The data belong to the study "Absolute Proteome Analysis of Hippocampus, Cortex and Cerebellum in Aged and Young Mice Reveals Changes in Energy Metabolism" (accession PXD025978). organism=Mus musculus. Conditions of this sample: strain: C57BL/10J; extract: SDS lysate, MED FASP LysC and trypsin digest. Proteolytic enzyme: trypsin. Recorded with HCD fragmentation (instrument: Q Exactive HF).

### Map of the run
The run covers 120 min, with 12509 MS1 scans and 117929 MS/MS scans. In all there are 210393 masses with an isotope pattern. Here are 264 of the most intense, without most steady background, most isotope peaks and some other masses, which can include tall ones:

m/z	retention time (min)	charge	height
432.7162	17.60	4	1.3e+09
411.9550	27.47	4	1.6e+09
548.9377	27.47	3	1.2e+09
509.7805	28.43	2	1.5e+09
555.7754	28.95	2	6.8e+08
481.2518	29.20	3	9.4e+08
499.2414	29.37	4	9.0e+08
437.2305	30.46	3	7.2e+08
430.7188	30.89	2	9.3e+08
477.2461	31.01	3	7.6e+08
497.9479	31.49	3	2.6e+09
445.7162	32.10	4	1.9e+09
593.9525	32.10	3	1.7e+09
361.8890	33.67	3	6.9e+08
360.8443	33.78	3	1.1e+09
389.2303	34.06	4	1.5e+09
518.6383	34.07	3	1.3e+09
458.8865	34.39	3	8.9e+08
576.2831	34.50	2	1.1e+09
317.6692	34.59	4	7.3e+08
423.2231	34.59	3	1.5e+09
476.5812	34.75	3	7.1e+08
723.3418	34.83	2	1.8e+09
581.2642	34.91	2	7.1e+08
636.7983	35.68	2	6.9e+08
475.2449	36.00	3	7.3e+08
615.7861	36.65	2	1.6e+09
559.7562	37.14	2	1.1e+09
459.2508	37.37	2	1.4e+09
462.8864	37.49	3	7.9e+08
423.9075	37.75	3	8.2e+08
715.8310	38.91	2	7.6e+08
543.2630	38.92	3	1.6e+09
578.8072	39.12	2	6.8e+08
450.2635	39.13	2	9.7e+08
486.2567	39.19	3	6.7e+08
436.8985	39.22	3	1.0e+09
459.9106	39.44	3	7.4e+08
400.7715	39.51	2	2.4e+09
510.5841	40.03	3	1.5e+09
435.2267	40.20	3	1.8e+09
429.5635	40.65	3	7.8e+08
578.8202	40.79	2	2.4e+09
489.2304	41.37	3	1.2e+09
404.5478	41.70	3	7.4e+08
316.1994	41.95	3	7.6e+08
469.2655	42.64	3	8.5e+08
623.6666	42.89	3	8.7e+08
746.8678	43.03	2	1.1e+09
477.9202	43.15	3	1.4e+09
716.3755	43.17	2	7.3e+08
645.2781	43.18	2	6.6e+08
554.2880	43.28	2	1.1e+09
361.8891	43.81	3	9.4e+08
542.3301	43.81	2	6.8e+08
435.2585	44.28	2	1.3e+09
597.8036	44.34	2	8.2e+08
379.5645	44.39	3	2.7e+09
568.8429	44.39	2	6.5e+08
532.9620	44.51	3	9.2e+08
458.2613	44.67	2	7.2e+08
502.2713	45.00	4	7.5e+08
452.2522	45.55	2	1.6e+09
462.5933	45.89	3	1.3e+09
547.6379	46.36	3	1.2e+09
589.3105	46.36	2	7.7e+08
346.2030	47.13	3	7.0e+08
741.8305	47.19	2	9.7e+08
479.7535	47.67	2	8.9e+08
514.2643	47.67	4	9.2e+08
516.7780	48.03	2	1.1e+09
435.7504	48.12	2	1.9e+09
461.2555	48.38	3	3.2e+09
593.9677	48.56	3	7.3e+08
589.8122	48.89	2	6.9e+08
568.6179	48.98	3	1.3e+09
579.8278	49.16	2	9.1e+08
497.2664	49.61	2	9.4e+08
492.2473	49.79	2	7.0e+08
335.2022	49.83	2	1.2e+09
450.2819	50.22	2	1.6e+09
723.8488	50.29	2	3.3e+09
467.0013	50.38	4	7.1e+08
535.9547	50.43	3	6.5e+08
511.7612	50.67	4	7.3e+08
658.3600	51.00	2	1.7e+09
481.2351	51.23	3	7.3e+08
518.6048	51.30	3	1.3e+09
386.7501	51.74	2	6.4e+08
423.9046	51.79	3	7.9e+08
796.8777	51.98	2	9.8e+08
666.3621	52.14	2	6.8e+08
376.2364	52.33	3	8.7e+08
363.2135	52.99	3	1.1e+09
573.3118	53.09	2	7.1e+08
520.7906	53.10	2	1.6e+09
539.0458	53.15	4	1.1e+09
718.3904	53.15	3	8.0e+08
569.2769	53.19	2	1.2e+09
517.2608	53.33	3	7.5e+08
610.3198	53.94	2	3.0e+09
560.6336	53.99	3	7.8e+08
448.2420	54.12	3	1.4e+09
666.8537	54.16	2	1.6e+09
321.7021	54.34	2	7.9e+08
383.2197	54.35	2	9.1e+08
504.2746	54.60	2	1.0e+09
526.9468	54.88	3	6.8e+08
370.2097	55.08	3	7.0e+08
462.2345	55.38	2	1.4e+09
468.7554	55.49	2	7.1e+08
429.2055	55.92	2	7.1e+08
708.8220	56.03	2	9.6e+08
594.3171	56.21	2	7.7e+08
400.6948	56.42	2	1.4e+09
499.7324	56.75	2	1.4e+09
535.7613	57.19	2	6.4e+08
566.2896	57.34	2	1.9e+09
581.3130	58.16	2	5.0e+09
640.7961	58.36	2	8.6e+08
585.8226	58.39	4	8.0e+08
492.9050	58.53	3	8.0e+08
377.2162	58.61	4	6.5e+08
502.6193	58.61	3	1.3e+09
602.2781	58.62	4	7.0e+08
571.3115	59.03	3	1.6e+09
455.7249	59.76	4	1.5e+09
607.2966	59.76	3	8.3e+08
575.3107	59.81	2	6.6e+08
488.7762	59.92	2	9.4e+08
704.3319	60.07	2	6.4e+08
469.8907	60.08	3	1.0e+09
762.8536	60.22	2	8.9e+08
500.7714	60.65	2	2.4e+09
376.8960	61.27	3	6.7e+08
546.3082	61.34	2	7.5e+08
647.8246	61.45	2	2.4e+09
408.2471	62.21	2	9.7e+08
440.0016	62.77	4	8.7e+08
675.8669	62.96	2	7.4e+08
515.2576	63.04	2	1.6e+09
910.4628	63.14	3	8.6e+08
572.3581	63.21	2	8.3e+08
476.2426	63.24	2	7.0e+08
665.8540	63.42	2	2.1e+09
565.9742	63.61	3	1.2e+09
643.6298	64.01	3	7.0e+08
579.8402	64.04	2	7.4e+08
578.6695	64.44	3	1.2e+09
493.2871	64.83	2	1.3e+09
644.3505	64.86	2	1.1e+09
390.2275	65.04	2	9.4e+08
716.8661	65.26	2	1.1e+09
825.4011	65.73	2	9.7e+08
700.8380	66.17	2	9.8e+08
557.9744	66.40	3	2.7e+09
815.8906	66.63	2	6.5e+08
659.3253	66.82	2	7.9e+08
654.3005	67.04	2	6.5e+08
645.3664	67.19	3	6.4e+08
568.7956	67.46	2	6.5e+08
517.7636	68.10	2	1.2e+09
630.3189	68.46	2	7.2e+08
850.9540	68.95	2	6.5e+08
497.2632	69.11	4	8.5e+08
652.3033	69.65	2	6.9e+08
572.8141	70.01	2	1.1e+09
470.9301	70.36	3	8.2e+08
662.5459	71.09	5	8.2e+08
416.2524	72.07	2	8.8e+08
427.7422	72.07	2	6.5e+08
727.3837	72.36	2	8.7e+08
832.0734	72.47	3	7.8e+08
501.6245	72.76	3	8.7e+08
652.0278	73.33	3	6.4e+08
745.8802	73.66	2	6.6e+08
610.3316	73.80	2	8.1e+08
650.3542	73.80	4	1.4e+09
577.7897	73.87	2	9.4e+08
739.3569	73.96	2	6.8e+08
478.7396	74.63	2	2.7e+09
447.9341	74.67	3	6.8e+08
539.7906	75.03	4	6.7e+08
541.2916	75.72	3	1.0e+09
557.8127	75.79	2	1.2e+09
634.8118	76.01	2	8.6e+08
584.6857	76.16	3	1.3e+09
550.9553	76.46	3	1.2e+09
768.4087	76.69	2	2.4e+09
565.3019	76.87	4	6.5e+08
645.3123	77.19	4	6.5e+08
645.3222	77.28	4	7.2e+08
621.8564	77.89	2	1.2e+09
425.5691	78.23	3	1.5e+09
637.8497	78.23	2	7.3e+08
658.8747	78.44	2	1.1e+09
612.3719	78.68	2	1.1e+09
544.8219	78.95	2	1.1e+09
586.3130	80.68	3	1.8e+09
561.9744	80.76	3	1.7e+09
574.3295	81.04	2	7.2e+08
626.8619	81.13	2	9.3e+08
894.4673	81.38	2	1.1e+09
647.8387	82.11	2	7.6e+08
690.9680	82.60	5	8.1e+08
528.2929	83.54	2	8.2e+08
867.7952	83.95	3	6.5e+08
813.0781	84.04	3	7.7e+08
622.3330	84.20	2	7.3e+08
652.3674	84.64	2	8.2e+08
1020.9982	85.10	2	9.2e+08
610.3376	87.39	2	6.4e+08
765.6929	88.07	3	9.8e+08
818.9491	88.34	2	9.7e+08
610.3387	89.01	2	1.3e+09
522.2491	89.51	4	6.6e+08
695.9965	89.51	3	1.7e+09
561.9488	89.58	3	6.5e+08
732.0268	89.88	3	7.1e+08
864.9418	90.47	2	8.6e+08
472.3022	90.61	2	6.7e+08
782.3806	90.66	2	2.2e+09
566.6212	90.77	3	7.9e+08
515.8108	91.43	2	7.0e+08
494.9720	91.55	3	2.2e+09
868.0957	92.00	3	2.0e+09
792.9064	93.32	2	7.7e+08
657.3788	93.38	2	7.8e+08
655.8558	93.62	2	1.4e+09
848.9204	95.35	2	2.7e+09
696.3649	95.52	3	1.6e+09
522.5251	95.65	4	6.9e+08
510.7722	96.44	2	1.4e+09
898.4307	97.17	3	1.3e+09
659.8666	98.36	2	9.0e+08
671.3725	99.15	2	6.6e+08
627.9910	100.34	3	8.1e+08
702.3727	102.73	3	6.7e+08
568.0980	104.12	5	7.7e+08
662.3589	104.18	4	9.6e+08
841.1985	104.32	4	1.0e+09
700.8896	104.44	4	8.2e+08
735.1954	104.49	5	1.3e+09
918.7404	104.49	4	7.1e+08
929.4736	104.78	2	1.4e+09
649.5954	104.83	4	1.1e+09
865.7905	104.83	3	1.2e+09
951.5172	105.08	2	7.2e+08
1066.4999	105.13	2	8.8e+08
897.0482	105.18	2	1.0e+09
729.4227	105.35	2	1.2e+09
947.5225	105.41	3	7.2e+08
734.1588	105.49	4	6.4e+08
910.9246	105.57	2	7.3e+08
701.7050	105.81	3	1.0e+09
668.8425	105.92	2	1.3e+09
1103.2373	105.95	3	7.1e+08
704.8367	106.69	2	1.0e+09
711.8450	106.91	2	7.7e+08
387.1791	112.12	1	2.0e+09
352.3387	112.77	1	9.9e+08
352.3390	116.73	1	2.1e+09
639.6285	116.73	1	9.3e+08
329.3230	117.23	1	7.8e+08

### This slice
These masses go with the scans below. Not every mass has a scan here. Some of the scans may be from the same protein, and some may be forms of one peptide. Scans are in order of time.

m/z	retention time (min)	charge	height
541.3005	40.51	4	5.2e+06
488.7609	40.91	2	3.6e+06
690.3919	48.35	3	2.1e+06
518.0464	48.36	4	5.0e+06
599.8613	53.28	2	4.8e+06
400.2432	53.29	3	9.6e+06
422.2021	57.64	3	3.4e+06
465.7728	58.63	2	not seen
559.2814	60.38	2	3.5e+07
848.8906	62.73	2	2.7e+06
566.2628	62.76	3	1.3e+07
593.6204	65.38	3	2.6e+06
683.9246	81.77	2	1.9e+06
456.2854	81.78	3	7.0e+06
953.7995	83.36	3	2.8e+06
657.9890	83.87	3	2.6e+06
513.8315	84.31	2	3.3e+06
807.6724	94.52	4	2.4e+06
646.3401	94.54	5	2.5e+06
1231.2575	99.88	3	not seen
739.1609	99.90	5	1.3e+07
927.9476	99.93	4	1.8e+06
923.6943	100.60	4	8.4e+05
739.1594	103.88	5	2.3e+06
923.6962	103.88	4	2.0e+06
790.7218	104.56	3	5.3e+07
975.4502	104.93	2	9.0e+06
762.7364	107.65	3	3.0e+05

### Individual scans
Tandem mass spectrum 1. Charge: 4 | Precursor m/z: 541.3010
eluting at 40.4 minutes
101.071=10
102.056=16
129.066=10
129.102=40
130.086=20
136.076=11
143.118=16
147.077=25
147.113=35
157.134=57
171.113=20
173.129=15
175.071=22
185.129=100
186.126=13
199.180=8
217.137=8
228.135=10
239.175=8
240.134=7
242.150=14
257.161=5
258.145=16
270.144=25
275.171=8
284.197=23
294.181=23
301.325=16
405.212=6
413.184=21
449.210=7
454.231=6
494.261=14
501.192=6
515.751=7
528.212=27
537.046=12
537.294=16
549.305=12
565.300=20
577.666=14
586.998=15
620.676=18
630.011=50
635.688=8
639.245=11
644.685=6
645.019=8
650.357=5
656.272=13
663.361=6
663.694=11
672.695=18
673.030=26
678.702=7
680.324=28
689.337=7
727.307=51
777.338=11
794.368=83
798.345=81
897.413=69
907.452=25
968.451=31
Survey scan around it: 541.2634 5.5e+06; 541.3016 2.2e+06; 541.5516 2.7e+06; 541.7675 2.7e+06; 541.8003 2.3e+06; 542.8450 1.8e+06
What it could be: not identified
A peptide near this m/z would explain some peaks: SSINDAAEFK (2+, m/z 541.26): y1 147.113, b2 175.071, y2 294.181, y4 494.261, y5 565.300, y6 680.324, y7 794.368, y8 907.452

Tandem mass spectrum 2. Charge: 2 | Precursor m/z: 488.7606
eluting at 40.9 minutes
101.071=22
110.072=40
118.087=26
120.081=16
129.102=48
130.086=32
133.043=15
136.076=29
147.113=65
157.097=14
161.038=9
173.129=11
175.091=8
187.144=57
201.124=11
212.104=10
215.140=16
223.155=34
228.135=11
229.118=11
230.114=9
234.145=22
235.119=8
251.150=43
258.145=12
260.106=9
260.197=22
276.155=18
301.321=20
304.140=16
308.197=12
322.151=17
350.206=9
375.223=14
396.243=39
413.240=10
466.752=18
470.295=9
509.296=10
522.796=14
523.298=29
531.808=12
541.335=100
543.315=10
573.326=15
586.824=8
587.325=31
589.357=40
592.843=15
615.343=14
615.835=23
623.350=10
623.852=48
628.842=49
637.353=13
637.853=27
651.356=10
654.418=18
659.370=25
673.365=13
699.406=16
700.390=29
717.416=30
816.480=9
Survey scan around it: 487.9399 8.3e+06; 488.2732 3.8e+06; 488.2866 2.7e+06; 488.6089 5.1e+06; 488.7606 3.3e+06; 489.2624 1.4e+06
What it could be:
#1 GCVQTLVEK, 99%
Explained peaks:
- Imm-Q, 101.071
- y1-H2O, 129.102
- y1-NH3, 130.086
- a2, 133.043
- y1, 147.113
- b2, 161.038
- y2-H2O, 258.145
- b3, 260.106
- y2, 276.155
- y6-H2O++, 350.206
- y3, 375.223
- y4-H2O, 470.295
- y5, 589.357
- y6-H2O, 699.406
- y6-NH3, 700.390
- y6, 717.416
- y7, 816.480

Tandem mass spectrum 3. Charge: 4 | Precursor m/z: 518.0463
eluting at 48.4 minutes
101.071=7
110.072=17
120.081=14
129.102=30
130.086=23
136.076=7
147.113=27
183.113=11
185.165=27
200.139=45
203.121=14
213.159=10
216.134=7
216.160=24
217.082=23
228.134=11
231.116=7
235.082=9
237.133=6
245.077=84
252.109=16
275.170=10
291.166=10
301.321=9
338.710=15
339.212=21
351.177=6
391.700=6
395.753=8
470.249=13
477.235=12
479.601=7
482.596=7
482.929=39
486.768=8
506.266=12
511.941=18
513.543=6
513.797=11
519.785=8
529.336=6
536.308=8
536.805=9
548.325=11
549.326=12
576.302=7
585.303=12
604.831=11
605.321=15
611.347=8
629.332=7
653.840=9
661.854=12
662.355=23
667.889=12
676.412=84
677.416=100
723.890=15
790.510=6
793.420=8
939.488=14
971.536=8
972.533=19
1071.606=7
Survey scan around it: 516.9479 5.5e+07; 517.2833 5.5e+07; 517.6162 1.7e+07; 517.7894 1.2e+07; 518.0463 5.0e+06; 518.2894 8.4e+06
What it could be:
#1 QVYRATHRLLLLGAGESGK, 90%
Explained peaks:
- a1, 101.071
- Imm-H, 110.072
- y1-H2O, 129.102
- y1-NH3, 130.086
- Imm-Y, 136.076
- y1, 147.113
- a2, 200.139
- b2, 228.134
- y3, 291.166
- y8-NH3++, 351.177
- y5, 477.235
- precursor-H2O++++, 513.543
- precursor-H2O++++ isotope, 513.797
- b10-NH3++, 611.347
- b11-NH3++, 667.889

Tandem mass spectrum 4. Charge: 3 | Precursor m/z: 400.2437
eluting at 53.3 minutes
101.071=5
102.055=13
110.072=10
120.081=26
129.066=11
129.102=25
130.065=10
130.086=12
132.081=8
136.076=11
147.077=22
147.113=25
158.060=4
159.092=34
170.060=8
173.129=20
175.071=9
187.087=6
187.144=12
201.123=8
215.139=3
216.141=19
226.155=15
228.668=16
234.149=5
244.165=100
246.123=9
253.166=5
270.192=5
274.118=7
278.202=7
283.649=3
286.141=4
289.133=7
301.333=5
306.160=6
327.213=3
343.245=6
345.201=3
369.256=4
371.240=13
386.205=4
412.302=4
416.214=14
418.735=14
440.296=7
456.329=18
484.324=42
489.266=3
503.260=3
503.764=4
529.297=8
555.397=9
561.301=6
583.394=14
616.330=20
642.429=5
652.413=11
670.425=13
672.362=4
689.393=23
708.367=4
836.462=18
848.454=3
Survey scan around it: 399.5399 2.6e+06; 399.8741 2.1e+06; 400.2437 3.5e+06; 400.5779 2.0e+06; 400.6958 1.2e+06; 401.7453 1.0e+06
What it could be:
#1 LRTIVSIGDPK, 99%
Explained peaks:
- y1-H2O, 129.102
- y1-NH3, 130.086
- y1, 147.113
- y2-H2O, 226.155
- b4-NH3++, 234.149
- y2, 244.165
- b2-NH3, 253.166
- b2, 270.192
- internal IGD, 286.141
- a3, 343.245
- b3, 371.240
- y4, 416.214
- a4, 456.329
- b4, 484.324
- y5, 529.297
- a5, 555.397
- b5, 583.394
- y6, 616.330
- a6, 642.429
- b6-H2O, 652.413
- b6, 670.425

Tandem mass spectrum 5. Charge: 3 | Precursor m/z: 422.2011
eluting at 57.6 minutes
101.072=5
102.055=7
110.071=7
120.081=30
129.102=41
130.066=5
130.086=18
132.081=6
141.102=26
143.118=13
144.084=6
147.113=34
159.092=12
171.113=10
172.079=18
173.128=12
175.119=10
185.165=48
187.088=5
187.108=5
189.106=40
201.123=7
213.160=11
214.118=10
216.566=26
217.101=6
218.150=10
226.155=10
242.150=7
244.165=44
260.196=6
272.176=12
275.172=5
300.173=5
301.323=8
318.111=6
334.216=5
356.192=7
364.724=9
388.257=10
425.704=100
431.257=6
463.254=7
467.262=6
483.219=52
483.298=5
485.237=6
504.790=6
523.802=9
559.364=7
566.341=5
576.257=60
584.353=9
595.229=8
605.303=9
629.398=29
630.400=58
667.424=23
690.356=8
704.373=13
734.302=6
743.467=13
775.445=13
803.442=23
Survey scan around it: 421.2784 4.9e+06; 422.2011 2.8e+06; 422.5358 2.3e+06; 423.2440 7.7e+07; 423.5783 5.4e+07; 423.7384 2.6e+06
What it could be:
#1 LWDVREGMCR, 95%
Explained peaks:
- Imm-E, 102.055
- Imm-W, 159.092
- y1, 175.119
- a2, 272.176
- b2, 300.173
- internal EGM, 318.111
- y7++, 425.704
- y8++, 483.219
- b8-H2O++, 485.237
- y9++, 576.257
- y5, 595.229
- y6-NH3, 734.302

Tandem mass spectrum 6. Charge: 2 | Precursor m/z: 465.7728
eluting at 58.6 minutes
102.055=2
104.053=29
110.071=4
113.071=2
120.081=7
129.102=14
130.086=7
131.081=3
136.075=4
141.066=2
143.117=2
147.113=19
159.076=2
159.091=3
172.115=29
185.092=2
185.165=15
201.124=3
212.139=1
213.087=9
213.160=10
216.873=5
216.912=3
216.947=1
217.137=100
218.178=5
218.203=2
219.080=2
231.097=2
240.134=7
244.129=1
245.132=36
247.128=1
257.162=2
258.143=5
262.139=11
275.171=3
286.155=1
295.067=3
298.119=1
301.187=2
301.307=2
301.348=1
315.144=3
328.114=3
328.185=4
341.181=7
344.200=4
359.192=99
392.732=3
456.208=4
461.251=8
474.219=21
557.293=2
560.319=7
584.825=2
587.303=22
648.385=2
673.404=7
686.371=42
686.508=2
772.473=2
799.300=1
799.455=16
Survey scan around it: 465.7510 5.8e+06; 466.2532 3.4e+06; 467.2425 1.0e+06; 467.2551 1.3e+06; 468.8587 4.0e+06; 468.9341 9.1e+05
What it could be:
#1 GTVLVWQK, 90%
Explained peaks:
- y1-H2O, 129.102
- y1-NH3, 130.086
- a2, 131.081
- b2-H2O, 141.066
- y1, 147.113
- b2, 159.076
- Imm-W, 159.091
- b3-H2O, 240.134
- y2-H2O, 257.162
- b3, 258.143
- y2, 275.171
- y3, 461.251
- y4, 560.319
- y5, 673.404
- y6, 772.473
Probable co-eluting peptide: MLVIDPDK (2+, m/z 465.75): b2 245.132, y2 262.139, b3 344.200, y3 359.192, y4 474.219, y5 587.303, y6 686.371, y7 799.455

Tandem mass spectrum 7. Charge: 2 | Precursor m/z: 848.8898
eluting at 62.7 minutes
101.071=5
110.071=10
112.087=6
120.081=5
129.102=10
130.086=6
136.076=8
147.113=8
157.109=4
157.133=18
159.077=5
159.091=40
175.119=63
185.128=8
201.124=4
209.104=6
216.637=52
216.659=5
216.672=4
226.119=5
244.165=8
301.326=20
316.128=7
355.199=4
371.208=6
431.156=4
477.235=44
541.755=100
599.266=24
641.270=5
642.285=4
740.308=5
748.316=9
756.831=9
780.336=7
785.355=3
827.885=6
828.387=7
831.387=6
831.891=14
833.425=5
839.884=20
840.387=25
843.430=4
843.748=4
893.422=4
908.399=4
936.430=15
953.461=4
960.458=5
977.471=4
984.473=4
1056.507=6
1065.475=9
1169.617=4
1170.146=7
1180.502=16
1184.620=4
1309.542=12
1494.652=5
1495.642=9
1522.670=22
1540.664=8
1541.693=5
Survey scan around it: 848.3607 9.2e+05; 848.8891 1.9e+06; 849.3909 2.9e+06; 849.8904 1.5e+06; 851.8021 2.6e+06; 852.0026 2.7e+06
What it could be:
#1 ALWEDEGVRACYER, 99%
Explained peaks:
- Imm-R-NH3, 112.087
- Imm-Y, 136.076
- y1-H2O, 157.109
- a2, 157.133
- Imm-W, 159.091
- y1, 175.119
- b2, 185.128
- internal WE, 316.128
- b3, 371.208
- internal WED, 431.156
- y8++, 477.235
- y9++, 541.755
- y10++, 599.266
- y5, 641.270
- y12-NH3++, 748.316
- y12++, 756.831
- precursor-H2O++, 839.884
- precursor-H2O++ isotope, 840.387
- y8-NH3, 936.430
- y8, 953.461
- b9, 1056.507
- y9-NH3, 1065.475
- y10-NH3, 1180.502
- y11-NH3, 1309.542
- y12-H2O, 1494.652
- b13, 1522.670

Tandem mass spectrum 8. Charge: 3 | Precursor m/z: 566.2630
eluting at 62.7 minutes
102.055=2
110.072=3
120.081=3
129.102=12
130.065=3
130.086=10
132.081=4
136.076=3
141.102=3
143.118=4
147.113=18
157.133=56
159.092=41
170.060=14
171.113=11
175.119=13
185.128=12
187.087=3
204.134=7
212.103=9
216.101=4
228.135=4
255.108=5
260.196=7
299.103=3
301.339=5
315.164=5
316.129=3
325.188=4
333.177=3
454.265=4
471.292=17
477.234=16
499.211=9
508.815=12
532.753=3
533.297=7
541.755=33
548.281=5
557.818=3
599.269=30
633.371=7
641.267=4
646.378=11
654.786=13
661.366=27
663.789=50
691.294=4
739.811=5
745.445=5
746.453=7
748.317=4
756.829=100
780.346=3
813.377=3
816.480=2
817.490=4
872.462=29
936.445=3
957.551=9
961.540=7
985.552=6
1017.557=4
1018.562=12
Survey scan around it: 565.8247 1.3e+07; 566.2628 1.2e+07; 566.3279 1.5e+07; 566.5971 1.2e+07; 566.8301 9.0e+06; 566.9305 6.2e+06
The same neutral mass as scan 7, in a different charge state and at about the same time. Recurring here: that scan's b2, y1, y5, y8++, y9++, y10++ and y12++.
What it could be:
#1 ALWEDEGVRACYER, 99%
Explained peaks:
- Imm-E, 102.055
- Imm-Y, 136.076
- a2, 157.133
- Imm-W, 159.092
- y1, 175.119
- b2, 185.128
- internal WE, 316.129
- y8++, 477.234
- y9-H2O++, 532.753
- y9++, 541.755
- y10++, 599.269
- y5, 641.267
- y11-H2O++, 654.786
- y11++, 663.789
- y12-NH3++, 748.317
- y12++, 756.829
- y6-NH3, 780.346
- y13++, 813.377

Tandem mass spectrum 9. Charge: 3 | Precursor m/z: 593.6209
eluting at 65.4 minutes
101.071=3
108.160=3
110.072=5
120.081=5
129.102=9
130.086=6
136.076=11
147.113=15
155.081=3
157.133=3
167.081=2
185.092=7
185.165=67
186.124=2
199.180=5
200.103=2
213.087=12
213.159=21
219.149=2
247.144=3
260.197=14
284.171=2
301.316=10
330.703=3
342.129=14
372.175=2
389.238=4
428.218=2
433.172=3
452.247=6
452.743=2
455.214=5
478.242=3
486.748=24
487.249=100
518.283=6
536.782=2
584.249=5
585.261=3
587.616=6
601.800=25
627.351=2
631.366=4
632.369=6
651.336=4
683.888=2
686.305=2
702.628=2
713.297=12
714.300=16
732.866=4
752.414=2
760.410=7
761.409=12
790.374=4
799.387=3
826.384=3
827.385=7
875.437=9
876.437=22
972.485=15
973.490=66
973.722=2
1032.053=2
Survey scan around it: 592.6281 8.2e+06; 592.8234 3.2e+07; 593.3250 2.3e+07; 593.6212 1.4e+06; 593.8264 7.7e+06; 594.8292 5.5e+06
What it could be:
#1 QADYVPSDQDLLRCR, 80%
Explained peaks:
- a1, 101.071
- Imm-Y, 136.076
- b2, 200.103
- y5++, 330.703
- y7++, 452.247
- precursor-H2O+++, 587.616
- y10++, 601.800
- y11++, 651.336
- y12++, 732.866
- y13++, 790.374
Probable co-eluting peptide: IVPDEIEEIK (2+, m/z 592.82): y1 147.113, b2 213.159, y2 260.197, y3 389.238, y4 518.283, y5 631.366, y6 760.410, y7 875.437, y8 972.485

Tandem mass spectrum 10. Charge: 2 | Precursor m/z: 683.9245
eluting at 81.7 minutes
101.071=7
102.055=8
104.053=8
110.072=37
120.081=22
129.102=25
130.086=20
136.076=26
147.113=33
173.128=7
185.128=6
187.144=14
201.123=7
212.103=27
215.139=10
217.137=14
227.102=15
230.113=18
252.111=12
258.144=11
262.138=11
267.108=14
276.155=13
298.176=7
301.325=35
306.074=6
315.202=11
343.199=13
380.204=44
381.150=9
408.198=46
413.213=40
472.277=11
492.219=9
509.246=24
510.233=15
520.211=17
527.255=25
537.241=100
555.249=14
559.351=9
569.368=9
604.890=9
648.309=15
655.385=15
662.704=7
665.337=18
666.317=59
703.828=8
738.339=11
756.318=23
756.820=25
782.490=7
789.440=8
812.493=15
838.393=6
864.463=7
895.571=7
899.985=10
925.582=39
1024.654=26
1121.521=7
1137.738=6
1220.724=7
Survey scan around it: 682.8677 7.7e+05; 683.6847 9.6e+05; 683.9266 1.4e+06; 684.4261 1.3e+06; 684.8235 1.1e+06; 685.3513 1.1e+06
What it could be:
#1 GTALVLARLPLDK, 99%
Explained peaks:
- y1-H2O, 129.102
- y1-NH3, 130.086
- y1, 147.113
- b3-H2O, 212.103
- b3, 230.113
- y2, 262.138
- a4, 315.202
- b4, 343.199
- y4, 472.277
- y10++, 569.368
- y11++, 604.890
- b8, 782.490
- y7, 812.493
- b9, 895.571
- y8, 925.582
- y9, 1024.654
- y10, 1137.738
- b12, 1220.724

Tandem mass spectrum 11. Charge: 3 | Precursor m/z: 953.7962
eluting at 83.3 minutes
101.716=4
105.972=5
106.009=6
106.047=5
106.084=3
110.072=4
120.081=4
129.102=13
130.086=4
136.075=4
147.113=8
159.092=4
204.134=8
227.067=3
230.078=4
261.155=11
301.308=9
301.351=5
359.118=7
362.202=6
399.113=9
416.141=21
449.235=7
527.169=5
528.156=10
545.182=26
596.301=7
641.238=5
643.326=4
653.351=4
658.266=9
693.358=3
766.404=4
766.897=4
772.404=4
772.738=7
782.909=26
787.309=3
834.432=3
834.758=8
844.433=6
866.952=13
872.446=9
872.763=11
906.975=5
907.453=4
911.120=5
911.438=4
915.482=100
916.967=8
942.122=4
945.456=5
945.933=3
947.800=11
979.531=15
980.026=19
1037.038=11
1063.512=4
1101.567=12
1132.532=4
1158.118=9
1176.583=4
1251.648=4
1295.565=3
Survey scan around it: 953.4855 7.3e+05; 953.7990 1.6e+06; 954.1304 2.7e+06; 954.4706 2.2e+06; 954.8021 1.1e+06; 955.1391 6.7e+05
What it could be:
#1 [+42.0106]-SDNGELEDKPPAPPVRMSSTIFSTGGK, 99%
Explained peaks:
- Imm-F, 120.081
- y1-H2O, 129.102
- y1-NH3, 130.086
- y1, 147.113
- y2, 204.134
- b2-H2O, 227.067
- internal DN, 230.078
- y3, 261.155
- b3, 359.118
- y4, 362.202
- b4-NH3, 399.113
- b4, 416.141
- y5, 449.235
- b5-H2O, 527.169
- b5-NH3, 528.156
- b5, 545.182
- y6, 596.301
- b6-NH3, 641.238
- b6, 658.266
- y15++, 782.909
- b7, 787.309
- y24+++, 834.432
- y17++, 866.952
- y25+++, 872.446
- y18-NH3++, 906.975
- y18++, 915.482
- precursor-H2O+++, 947.800
- y19++, 979.531
- y19++ isotope, 980.026
- y20++, 1037.038
- y21++, 1101.567
- b21++, 1132.532
- y22++, 1158.118
- b12, 1295.565

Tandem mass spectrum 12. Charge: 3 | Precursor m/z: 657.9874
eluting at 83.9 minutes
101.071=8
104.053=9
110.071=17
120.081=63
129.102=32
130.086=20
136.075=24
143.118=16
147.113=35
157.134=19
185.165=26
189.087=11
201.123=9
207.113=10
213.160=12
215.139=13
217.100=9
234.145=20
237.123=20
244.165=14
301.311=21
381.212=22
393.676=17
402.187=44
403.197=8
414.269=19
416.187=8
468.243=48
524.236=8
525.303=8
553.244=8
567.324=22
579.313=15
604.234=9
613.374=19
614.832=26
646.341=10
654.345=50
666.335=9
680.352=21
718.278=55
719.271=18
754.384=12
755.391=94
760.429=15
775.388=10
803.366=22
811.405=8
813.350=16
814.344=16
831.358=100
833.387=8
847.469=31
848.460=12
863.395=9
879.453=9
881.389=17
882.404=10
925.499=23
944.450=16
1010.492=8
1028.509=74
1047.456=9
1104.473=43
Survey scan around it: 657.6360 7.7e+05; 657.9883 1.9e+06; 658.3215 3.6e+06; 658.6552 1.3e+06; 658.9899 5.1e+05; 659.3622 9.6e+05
What it could be:
#1 TYSHDNIICGITSVSFSK, 99%
Explained peaks:
- Imm-H, 110.071
- Imm-F, 120.081
- y1-H2O, 129.102
- y1-NH3, 130.086
- Imm-Y, 136.075
- y1, 147.113
- internal TS, 189.087
- internal IT, 215.139
- internal IC, 217.100
- y2, 234.145
- a2, 237.123
- y3, 381.212
- b7++, 416.187
- y4, 468.243
- b9++, 524.236
- b5, 604.234
- y6, 654.345
- b6, 718.278
- y7, 755.391
- a7, 803.366
- b7-H2O, 813.350
- b7-NH3, 814.344
- b7, 831.358
- y9, 925.499
- b8, 944.450
- y10-H2O, 1010.492
- y10, 1028.509
- b9, 1047.456
- b10, 1104.473

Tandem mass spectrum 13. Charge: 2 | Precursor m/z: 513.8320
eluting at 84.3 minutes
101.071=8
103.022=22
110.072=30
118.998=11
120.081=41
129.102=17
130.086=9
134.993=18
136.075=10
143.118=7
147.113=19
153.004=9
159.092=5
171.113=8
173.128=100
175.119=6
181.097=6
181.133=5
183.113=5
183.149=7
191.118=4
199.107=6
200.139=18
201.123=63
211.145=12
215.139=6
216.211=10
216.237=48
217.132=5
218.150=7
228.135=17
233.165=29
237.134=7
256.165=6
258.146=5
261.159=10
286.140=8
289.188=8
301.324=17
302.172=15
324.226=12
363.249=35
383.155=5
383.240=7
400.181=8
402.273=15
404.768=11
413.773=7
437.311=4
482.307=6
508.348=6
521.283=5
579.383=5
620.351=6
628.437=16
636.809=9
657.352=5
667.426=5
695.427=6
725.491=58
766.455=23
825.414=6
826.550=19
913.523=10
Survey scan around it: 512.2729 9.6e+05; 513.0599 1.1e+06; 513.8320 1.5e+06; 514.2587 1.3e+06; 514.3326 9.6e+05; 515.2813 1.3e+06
What it could be:
#1 SLTPLILAAK, 50%
#2 SLTPLIIAAK, 50%
Explained peaks (best match):
- y1-H2O, 129.102
- y1-NH3, 130.086
- y1, 147.113
- internal TP-CO, 171.113
- a2, 173.128
- internal TP-H2O, 181.097
- b2-H2O, 183.113
- internal PL-CO, 183.149
- internal TP, 199.107
- y2-H2O, 200.139
- b2, 201.123
- internal PL, 211.145
- internal LT, 215.139
- y2, 218.150
- internal LAA, 256.165
- y3, 289.188
- b3, 302.172
- internal PLI, 324.226
- y7++, 363.249
- y4, 402.273
- y8-H2O++, 404.768
- y8++, 413.773
- internal PLIL, 437.311
- internal PLILA, 508.348
- internal PLILAA, 579.383
- y6, 628.437
- y7, 725.491

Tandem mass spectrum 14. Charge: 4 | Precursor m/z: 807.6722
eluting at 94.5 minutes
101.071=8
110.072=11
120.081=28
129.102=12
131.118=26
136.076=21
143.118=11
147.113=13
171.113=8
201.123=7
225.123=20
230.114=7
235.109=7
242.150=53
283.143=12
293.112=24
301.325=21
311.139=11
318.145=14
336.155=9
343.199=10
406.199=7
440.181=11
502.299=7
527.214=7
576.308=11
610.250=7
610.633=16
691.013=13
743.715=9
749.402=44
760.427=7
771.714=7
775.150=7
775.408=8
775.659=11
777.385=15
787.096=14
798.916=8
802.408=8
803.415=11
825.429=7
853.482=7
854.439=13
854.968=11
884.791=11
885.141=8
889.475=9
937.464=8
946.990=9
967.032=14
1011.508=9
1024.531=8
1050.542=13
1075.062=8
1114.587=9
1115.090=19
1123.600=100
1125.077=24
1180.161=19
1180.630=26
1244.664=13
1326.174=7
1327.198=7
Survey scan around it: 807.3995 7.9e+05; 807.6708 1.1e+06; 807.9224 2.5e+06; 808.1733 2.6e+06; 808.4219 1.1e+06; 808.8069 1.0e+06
What it could be:
#1 IQTSFYELPTDSHASLRDSLLTHIQNLK, 90%
Explained peaks:
- Imm-Q, 101.071
- Imm-H, 110.072
- Imm-F, 120.081
- y1-H2O, 129.102
- Imm-Y, 136.076
- y1, 147.113
- internal SL, 201.123
- b2-NH3, 225.123
- internal QT, 230.114
- internal SF, 235.109
- b2, 242.150
- internal FY-CO, 283.143
- internal YE, 293.112
- internal FY, 311.139
- internal TSF-H2O, 318.145
- internal TSF, 336.155
- b3, 343.199
- internal YEL, 406.199
- internal FYE, 440.181
- y4, 502.299
- internal SFYE, 527.214
- y20+++, 749.402
- y21+++, 787.096
- precursor-NH3++++, 803.415
- y7, 853.482
- y17++, 967.032
- y19++, 1075.062
- y20-H2O++, 1114.587
- y20-NH3++, 1115.090
- y20++, 1123.600
- y22++, 1244.664
- y23++, 1326.174

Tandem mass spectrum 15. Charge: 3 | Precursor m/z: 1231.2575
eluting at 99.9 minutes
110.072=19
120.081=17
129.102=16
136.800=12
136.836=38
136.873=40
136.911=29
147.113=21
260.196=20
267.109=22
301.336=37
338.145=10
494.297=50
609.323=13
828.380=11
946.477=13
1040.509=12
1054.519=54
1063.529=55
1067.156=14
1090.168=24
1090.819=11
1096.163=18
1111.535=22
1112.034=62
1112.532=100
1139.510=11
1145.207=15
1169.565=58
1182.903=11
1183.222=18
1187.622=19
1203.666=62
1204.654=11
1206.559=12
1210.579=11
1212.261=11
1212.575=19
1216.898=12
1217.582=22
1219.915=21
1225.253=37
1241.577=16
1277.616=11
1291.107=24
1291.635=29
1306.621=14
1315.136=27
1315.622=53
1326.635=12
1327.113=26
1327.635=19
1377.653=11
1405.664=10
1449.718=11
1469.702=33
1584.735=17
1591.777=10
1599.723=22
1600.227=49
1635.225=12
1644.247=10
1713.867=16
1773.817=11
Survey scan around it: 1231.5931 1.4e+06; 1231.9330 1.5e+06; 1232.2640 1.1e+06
What it could be:
#1 ADRAGVLAGHDNRVSCLGVTDDGMAVATGSWDSFLK, 90%
Explained peaks:
- Imm-H, 110.072
- Imm-F, 120.081
- y1-H2O, 129.102
- y1, 147.113
- y2, 260.196
- y4, 494.297
- y5, 609.323
- b19++, 946.477
- y9, 1040.509
- b21++, 1054.519
- b11, 1063.529
- y10, 1111.535
- b22++, 1112.034
- b22++ isotope, 1112.532
- precursor-H2O+++, 1225.253
- b25++, 1241.577
- b26++, 1291.107
- y25-NH3++, 1306.621
- y25++, 1315.136
- b27++, 1326.635
- b29++, 1405.664
- y14, 1469.702
- y15, 1584.735
- b32++, 1599.723
- b32++ isotope, 1600.227

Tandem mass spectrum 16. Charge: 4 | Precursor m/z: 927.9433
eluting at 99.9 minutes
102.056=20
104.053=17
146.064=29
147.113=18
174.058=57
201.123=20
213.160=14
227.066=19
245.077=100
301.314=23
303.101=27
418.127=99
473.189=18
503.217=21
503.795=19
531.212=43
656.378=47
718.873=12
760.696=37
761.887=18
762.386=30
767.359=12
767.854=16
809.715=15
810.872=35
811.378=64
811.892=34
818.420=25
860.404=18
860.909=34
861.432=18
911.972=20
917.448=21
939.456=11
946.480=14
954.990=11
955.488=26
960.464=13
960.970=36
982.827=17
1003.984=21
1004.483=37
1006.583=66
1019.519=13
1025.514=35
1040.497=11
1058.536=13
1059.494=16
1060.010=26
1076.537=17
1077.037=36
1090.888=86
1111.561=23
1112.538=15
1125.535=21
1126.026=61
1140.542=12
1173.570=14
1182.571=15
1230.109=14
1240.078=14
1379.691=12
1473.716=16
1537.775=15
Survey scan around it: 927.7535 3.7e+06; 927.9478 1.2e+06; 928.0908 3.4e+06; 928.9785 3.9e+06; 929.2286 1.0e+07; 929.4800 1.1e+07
What it could be:
#1 ADRAGVLAGHDNRVSCLGVTDDGM[+15.9949]AVATGSWDSFLK as its M+1 isotope, 60%
Explained peaks:
- Imm-M, 104.053
- y1, 147.113
- b23+++, 760.696
- b24+++, 809.715
- b16++, 811.892
- y8, 939.456
- b19++, 946.480
- y9, 1040.497
- b23++, 1140.542

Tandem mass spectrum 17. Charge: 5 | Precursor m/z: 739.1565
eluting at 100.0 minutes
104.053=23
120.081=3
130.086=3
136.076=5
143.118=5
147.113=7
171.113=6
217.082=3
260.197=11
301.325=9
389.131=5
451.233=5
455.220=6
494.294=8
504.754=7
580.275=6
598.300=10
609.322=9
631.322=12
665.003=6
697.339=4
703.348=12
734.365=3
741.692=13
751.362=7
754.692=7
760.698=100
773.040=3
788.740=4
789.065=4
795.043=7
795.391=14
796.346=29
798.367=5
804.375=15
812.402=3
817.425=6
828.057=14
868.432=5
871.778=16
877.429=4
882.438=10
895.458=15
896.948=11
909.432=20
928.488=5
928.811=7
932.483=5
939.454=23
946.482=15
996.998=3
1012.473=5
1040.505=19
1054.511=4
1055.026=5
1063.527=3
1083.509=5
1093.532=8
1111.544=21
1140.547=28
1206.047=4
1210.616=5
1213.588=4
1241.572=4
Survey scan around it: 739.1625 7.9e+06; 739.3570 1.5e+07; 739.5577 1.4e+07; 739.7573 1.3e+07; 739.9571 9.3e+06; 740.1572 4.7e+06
The same neutral mass as scan 15, at another charge and at about the same time. The peaks in common include scan 15's b21++, b25++, y1, y2, y4, y5, y9 and y10.
What it could be:
#1 ADRAGVLAGHDNRVSCLGVTDDGMAVATGSWDSFLK, 99%
Explained peaks:
- Imm-M, 104.053
- Imm-F, 120.081
- y1-NH3, 130.086
- internal LG-CO, 143.118
- y1, 147.113
- internal LG, 171.113
- internal TD, 217.082
- y2, 260.197
- internal TDDG, 389.131
- y4, 494.294
- b12-H2O++, 580.275
- b18+++, 598.300
- y5, 609.322
- b19+++, 631.322
- b20+++, 665.003
- b21+++, 703.348
- b22+++, 741.692
- b23+++, 760.698
- y6, 795.391
- b24+++, 804.375
- b25+++, 828.057
- b17++, 868.432
- y7, 882.438
- b18++, 896.948
- y8, 939.454
- b19++, 946.482
- b20++, 996.998
- y9, 1040.505
- b21++, 1054.511
- b11, 1063.527
- y32+++, 1093.532
- y10, 1111.544
- b23++, 1140.547
- b24++, 1206.047
- y11, 1210.616
- b25++, 1241.572
Probable co-eluting peptide: HEAIETDIVAYSGRVQAVDAVAAELAAEHYHDIK (5+, m/z 739.17): b4 451.233, b7 796.346, y6 812.402, b8 909.432

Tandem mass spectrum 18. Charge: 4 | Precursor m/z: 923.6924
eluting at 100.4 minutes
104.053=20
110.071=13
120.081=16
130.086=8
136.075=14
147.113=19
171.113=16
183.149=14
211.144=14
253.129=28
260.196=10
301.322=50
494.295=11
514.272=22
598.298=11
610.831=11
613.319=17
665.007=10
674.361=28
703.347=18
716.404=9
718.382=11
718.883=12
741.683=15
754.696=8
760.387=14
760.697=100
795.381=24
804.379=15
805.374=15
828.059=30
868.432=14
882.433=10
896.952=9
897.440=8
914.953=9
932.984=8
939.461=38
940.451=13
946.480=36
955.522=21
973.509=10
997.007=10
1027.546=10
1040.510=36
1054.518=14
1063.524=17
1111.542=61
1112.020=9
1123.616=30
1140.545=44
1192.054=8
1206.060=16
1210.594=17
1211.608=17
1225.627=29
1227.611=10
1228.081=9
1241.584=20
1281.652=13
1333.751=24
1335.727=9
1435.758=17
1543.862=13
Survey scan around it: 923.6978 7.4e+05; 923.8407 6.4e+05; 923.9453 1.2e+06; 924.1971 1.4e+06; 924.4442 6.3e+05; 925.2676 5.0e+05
The same neutral mass as scan 17, in a different charge state and at about the same time. Recurring here: that scan's y1, y2, y4, y7, y8, y9, y10 and y11.
What it could be:
#1 ADRAGVLAGHDNRVSCLGVTDDGMAVATGSWDSFLK, 99%
Explained peaks:
- Imm-M, 104.053
- Imm-H, 110.071
- Imm-F, 120.081
- y1-NH3, 130.086
- y1, 147.113
- internal LG, 171.113
- y2, 260.196
- y4, 494.295
- b18+++, 598.298
- b20+++, 665.007
- b21+++, 703.347
- b22+++, 741.683
- b15++, 760.387
- b23+++, 760.697
- b24+++, 804.379
- b25+++, 828.059
- b17++, 868.432
- y7, 882.433
- b18++, 896.952
- y8, 939.461
- b19++, 946.480
- b20++, 997.007
- y9, 1040.510
- b21++, 1054.518
- b11, 1063.524
- y10, 1111.542
- b22++, 1112.020
- b23++, 1140.545
- b24++, 1206.060
- y11, 1210.594
- y11 isotope, 1211.608
- b25++, 1241.584
- y12, 1281.652

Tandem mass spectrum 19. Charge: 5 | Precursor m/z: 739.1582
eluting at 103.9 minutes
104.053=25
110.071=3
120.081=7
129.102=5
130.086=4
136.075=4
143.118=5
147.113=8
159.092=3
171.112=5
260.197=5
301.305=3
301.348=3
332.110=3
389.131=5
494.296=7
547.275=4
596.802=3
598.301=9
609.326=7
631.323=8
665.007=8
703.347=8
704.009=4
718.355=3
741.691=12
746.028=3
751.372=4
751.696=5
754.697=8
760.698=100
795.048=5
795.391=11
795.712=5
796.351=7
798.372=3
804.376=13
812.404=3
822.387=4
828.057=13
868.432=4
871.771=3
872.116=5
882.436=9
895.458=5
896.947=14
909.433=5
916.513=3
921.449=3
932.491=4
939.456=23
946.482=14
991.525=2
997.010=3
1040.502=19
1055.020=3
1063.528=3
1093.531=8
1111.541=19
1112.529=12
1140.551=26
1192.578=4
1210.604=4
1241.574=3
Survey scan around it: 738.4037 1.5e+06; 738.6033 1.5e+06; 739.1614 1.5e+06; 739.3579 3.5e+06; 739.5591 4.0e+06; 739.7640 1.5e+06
The same neutral mass as scan 15, in a different charge state, but 4 min later. Recurring here: that scan's b19++, b25++, y1, y2, y4, y5, y9 and y10.
What it could be:
#1 ADRAGVLAGHDNRVSCLGVTDDGMAVATGSWDSFLK, 99%
Explained peaks:
- Imm-M, 104.053
- Imm-H, 110.071
- Imm-F, 120.081
- y1-H2O, 129.102
- y1-NH3, 130.086
- internal LG-CO, 143.118
- y1, 147.113
- Imm-W, 159.092
- internal LG, 171.112
- y2, 260.197
- internal TDD, 332.110
- internal TDDG, 389.131
- y4, 494.296
- y11-H2O++, 596.802
- b18+++, 598.301
- y5, 609.326
- b19+++, 631.323
- b20+++, 665.007
- b21+++, 703.347
- b22+++, 741.691
- b23+++, 760.698
- b24+++, 804.376
- b25+++, 828.057
- b17++, 868.432
- y7, 882.436
- b18++, 896.947
- y8-H2O, 921.449
- y8, 939.456
- b19++, 946.482
- b20++, 997.010
- y9, 1040.502
- b11, 1063.528
- y32+++, 1093.531
- y10, 1111.541
- b23++, 1140.551
- y11, 1210.604
- b25++, 1241.574

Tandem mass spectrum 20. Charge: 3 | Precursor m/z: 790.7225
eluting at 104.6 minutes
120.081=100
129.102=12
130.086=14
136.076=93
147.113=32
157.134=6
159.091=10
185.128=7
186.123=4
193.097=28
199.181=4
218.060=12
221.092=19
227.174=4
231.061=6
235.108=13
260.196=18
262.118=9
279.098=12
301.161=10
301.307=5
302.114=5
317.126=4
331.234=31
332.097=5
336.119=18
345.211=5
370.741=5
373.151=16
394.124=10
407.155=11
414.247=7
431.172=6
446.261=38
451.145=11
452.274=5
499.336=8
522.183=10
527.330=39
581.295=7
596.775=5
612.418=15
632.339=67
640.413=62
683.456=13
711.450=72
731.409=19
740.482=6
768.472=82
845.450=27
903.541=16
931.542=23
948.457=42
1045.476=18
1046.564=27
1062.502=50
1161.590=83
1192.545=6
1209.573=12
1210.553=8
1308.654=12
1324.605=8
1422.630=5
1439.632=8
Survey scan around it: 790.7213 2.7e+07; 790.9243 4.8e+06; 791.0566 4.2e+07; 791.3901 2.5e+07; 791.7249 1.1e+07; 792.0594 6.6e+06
What it could be:
#1 SGRLLLAGYDDFNCNVWDALK, 99%
Explained peaks:
- Imm-F, 120.081
- y1-H2O, 129.102
- y1-NH3, 130.086
- Imm-Y, 136.076
- y1, 147.113
- internal LA-CO, 157.134
- Imm-W, 159.091
- internal LA, 185.128
- internal GY-CO, 193.097
- internal LL-CO, 199.181
- internal NC, 218.060
- internal GY, 221.092
- internal LL, 227.174
- internal DD, 231.061
- y2, 260.196
- internal FN, 262.118
- internal YD, 279.098
- b3, 301.161
- internal WD, 302.114
- internal CNV, 317.126
- y3, 331.234
- internal GYD, 336.119
- internal WDA, 373.151
- internal YDD, 394.124
- internal AGYD, 407.155
- b4, 414.247
- internal NCNV, 431.172
- y4, 446.261
- internal GYDD, 451.145
- a5, 499.336
- b5, 527.330
- b11++, 581.295
- y10-NH3++, 596.775
- a6, 612.418
- y5, 632.339
- b6, 640.413
- a7, 683.456
- b7, 711.450
- y6, 731.409
- a8, 740.482
- b8, 768.472
- y7, 845.450
- a9, 903.541
- b9, 931.542
- y8, 948.457
- y9-NH3, 1045.476
- b10, 1046.564
- y9, 1062.502
- b11, 1161.590
- y10-NH3, 1192.545
- y10, 1209.573
- b12, 1308.654
- y11, 1324.605
- y12, 1439.632

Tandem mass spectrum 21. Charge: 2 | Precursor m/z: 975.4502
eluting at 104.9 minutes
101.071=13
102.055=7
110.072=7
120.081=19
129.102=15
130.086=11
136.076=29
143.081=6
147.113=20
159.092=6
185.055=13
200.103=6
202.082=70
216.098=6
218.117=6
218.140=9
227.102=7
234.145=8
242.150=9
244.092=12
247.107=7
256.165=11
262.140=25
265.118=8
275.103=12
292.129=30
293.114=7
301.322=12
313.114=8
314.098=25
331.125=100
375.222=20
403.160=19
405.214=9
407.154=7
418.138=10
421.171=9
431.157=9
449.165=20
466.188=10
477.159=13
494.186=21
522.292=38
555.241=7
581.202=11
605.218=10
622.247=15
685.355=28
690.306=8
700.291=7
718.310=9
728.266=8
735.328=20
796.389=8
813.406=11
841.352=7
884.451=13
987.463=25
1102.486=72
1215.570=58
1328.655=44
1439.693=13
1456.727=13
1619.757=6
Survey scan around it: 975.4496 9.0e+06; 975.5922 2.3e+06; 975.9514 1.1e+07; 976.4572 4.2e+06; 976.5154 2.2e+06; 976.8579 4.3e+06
What it could be:
#1 SNEYQLIDCAQYFLDK, 99%
Explained peaks:
- Imm-Q, 101.071
- Imm-E, 102.055
- Imm-F, 120.081
- y1-H2O, 129.102
- y1-NH3, 130.086
- Imm-Y, 136.076
- y1, 147.113
- b2-NH3, 185.055
- internal AQ, 200.103
- b2, 202.082
- internal NE-CO, 216.098
- internal QL, 242.150
- internal NE, 244.092
- y2, 262.140
- internal EY-CO, 265.118
- internal EY-H2O, 275.103
- internal YQ, 292.129
- internal EY, 293.114
- b3-H2O, 313.114
- b3-NH3, 314.098
- b3, 331.125
- y3, 375.222
- internal EYQ-H2O, 403.160
- internal YQL, 405.214
- internal NEY, 407.154
- internal DCAQ, 418.138
- internal EYQ, 421.171
- b4-NH3, 477.159
- b4, 494.186
- y4, 522.292
- b5-NH3, 605.218
- b5, 622.247
- y5, 685.355
- b6-NH3, 718.310
- b6, 735.328
- y6-NH3, 796.389
- y6, 813.406
- y7, 884.451
- y8, 987.463
- y9, 1102.486
- y10, 1215.570
- y11, 1328.655
- y12-NH3, 1439.693

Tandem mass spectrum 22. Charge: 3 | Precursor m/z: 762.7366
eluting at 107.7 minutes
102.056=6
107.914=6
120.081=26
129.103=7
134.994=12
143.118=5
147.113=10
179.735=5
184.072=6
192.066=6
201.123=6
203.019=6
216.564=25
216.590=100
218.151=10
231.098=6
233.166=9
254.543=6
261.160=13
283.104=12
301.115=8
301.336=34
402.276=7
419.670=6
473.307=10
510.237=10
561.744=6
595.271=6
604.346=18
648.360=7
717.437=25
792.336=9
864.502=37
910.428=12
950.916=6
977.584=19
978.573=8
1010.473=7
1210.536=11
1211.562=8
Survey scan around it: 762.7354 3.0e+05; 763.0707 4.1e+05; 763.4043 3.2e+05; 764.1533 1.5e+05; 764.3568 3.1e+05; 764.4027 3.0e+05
What it could be:
#1 EGNPPWEVTEAVLFIMAAIAK, 99%
Explained peaks:
- a1, 102.056
- Imm-F, 120.081
- y1-H2O, 129.103
- y1, 147.113
- y2-NH3, 201.123
- y2, 218.151
- internal TE, 231.098
- internal LF-CO, 233.166
- internal LF, 261.160
- b3-H2O, 283.104
- b3, 301.115
- y4, 402.276
- y5, 473.307
- internal PPWE, 510.237
- y6, 604.346
- y7, 717.437
- b7-H2O, 792.336
- y8, 864.502
- y9, 977.584
- b9, 1010.473
- b11, 1210.536

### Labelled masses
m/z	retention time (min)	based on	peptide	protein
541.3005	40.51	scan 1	unassigned	-
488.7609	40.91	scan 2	GCVQTLVEK	Tnpo3
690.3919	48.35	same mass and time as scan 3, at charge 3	QVYRATHRLLLLGAGESGK	Gnas
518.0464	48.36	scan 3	QVYRATHRLLLLGAGESGK	Gnas
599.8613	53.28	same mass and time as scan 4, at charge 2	LRTIVSIGDPK	Pak2
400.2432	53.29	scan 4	LRTIVSIGDPK	Pak2
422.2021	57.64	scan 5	LWDVREGMCR	Gnb1
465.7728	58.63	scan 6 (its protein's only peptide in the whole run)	GTVLVWQK	Thg1l (rests on one peptide)
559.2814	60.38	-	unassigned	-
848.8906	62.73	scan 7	ALWEDEGVRACYER	Gnas
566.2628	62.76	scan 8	ALWEDEGVRACYER	Gnas
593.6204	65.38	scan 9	QADYVPSDQDLLRCR (uncertain)	Gnas, if the peptide is right
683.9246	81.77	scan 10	GTALVLARLPLDK	Tnpo3
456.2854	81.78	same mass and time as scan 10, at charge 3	GTALVLARLPLDK	Tnpo3
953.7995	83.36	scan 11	[+42.0106]-SDNGELEDKPPAPPVRMSSTIFSTGGK	Pak2
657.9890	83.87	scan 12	TYSHDNIICGITSVSFSK	Gnb1
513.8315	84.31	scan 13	SLTPLILAAK (I or L uncertain)	Pak2 (or a close relative)
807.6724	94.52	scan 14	IQTSFYELPTDSHASLRDSLLTHIQNLK	Tnpo3
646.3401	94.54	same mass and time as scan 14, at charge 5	IQTSFYELPTDSHASLRDSLLTHIQNLK	Tnpo3
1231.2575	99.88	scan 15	ADRAGVLAGHDNRVSCLGVTDDGMAVATGSWDSFLK	Gnb1
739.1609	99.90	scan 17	ADRAGVLAGHDNRVSCLGVTDDGMAVATGSWDSFLK	Gnb1
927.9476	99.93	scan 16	ADRAGVLAGHDNRVSCLGVTDDGM[+15.9949]AVATGSWDSFLK as its M+1 isotope (uncertain)	Gnb1, if the peptide is right
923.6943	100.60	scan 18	ADRAGVLAGHDNRVSCLGVTDDGMAVATGSWDSFLK	Gnb1
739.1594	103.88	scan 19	ADRAGVLAGHDNRVSCLGVTDDGMAVATGSWDSFLK	Gnb1
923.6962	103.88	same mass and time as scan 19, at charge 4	ADRAGVLAGHDNRVSCLGVTDDGMAVATGSWDSFLK	Gnb1
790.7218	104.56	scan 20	SGRLLLAGYDDFNCNVWDALK	Gnb1
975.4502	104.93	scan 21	SNEYQLIDCAQYFLDK	Gnas
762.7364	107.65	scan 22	EGNPPWEVTEAVLFIMAAIAK	Tnpo3

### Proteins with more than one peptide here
- Scans 2, 10, 14 and 22: 4 peptides of Transportin-3 (Tnpo3, Q6P2B1). These scans cover residues 71-98, 124-132, 429-449 and 564-576 of its 923 residues.
- Scans 3, 7, 8 and 21: 3 peptides of Guanine nucleotide-binding protein G(s) subunit alpha isoforms short (Gnas, P63094). These scans cover residues 35-53 and 152-181 of its 394 residues. Scan 9 may belong here too.
- Scans 4, 11 and 13: 3 peptides of Serine/threonine-protein kinase PAK 2 (Pak2, Q8CIN4). These scans cover residues 2-28, 236-246 and 508-517 of its 524 residues. 1 of the peptides could also come from a close relative.
- Scans 5, 12, 15, 17, 18, 19 and 20: 4 peptides of Guanine nucleotide-binding protein G(I)/G(S)/G(T) subunit beta-1 (Gnb1, P62874). These scans cover residues 210-219 and 263-337 of its 340 residues. Scan 16 may belong here too.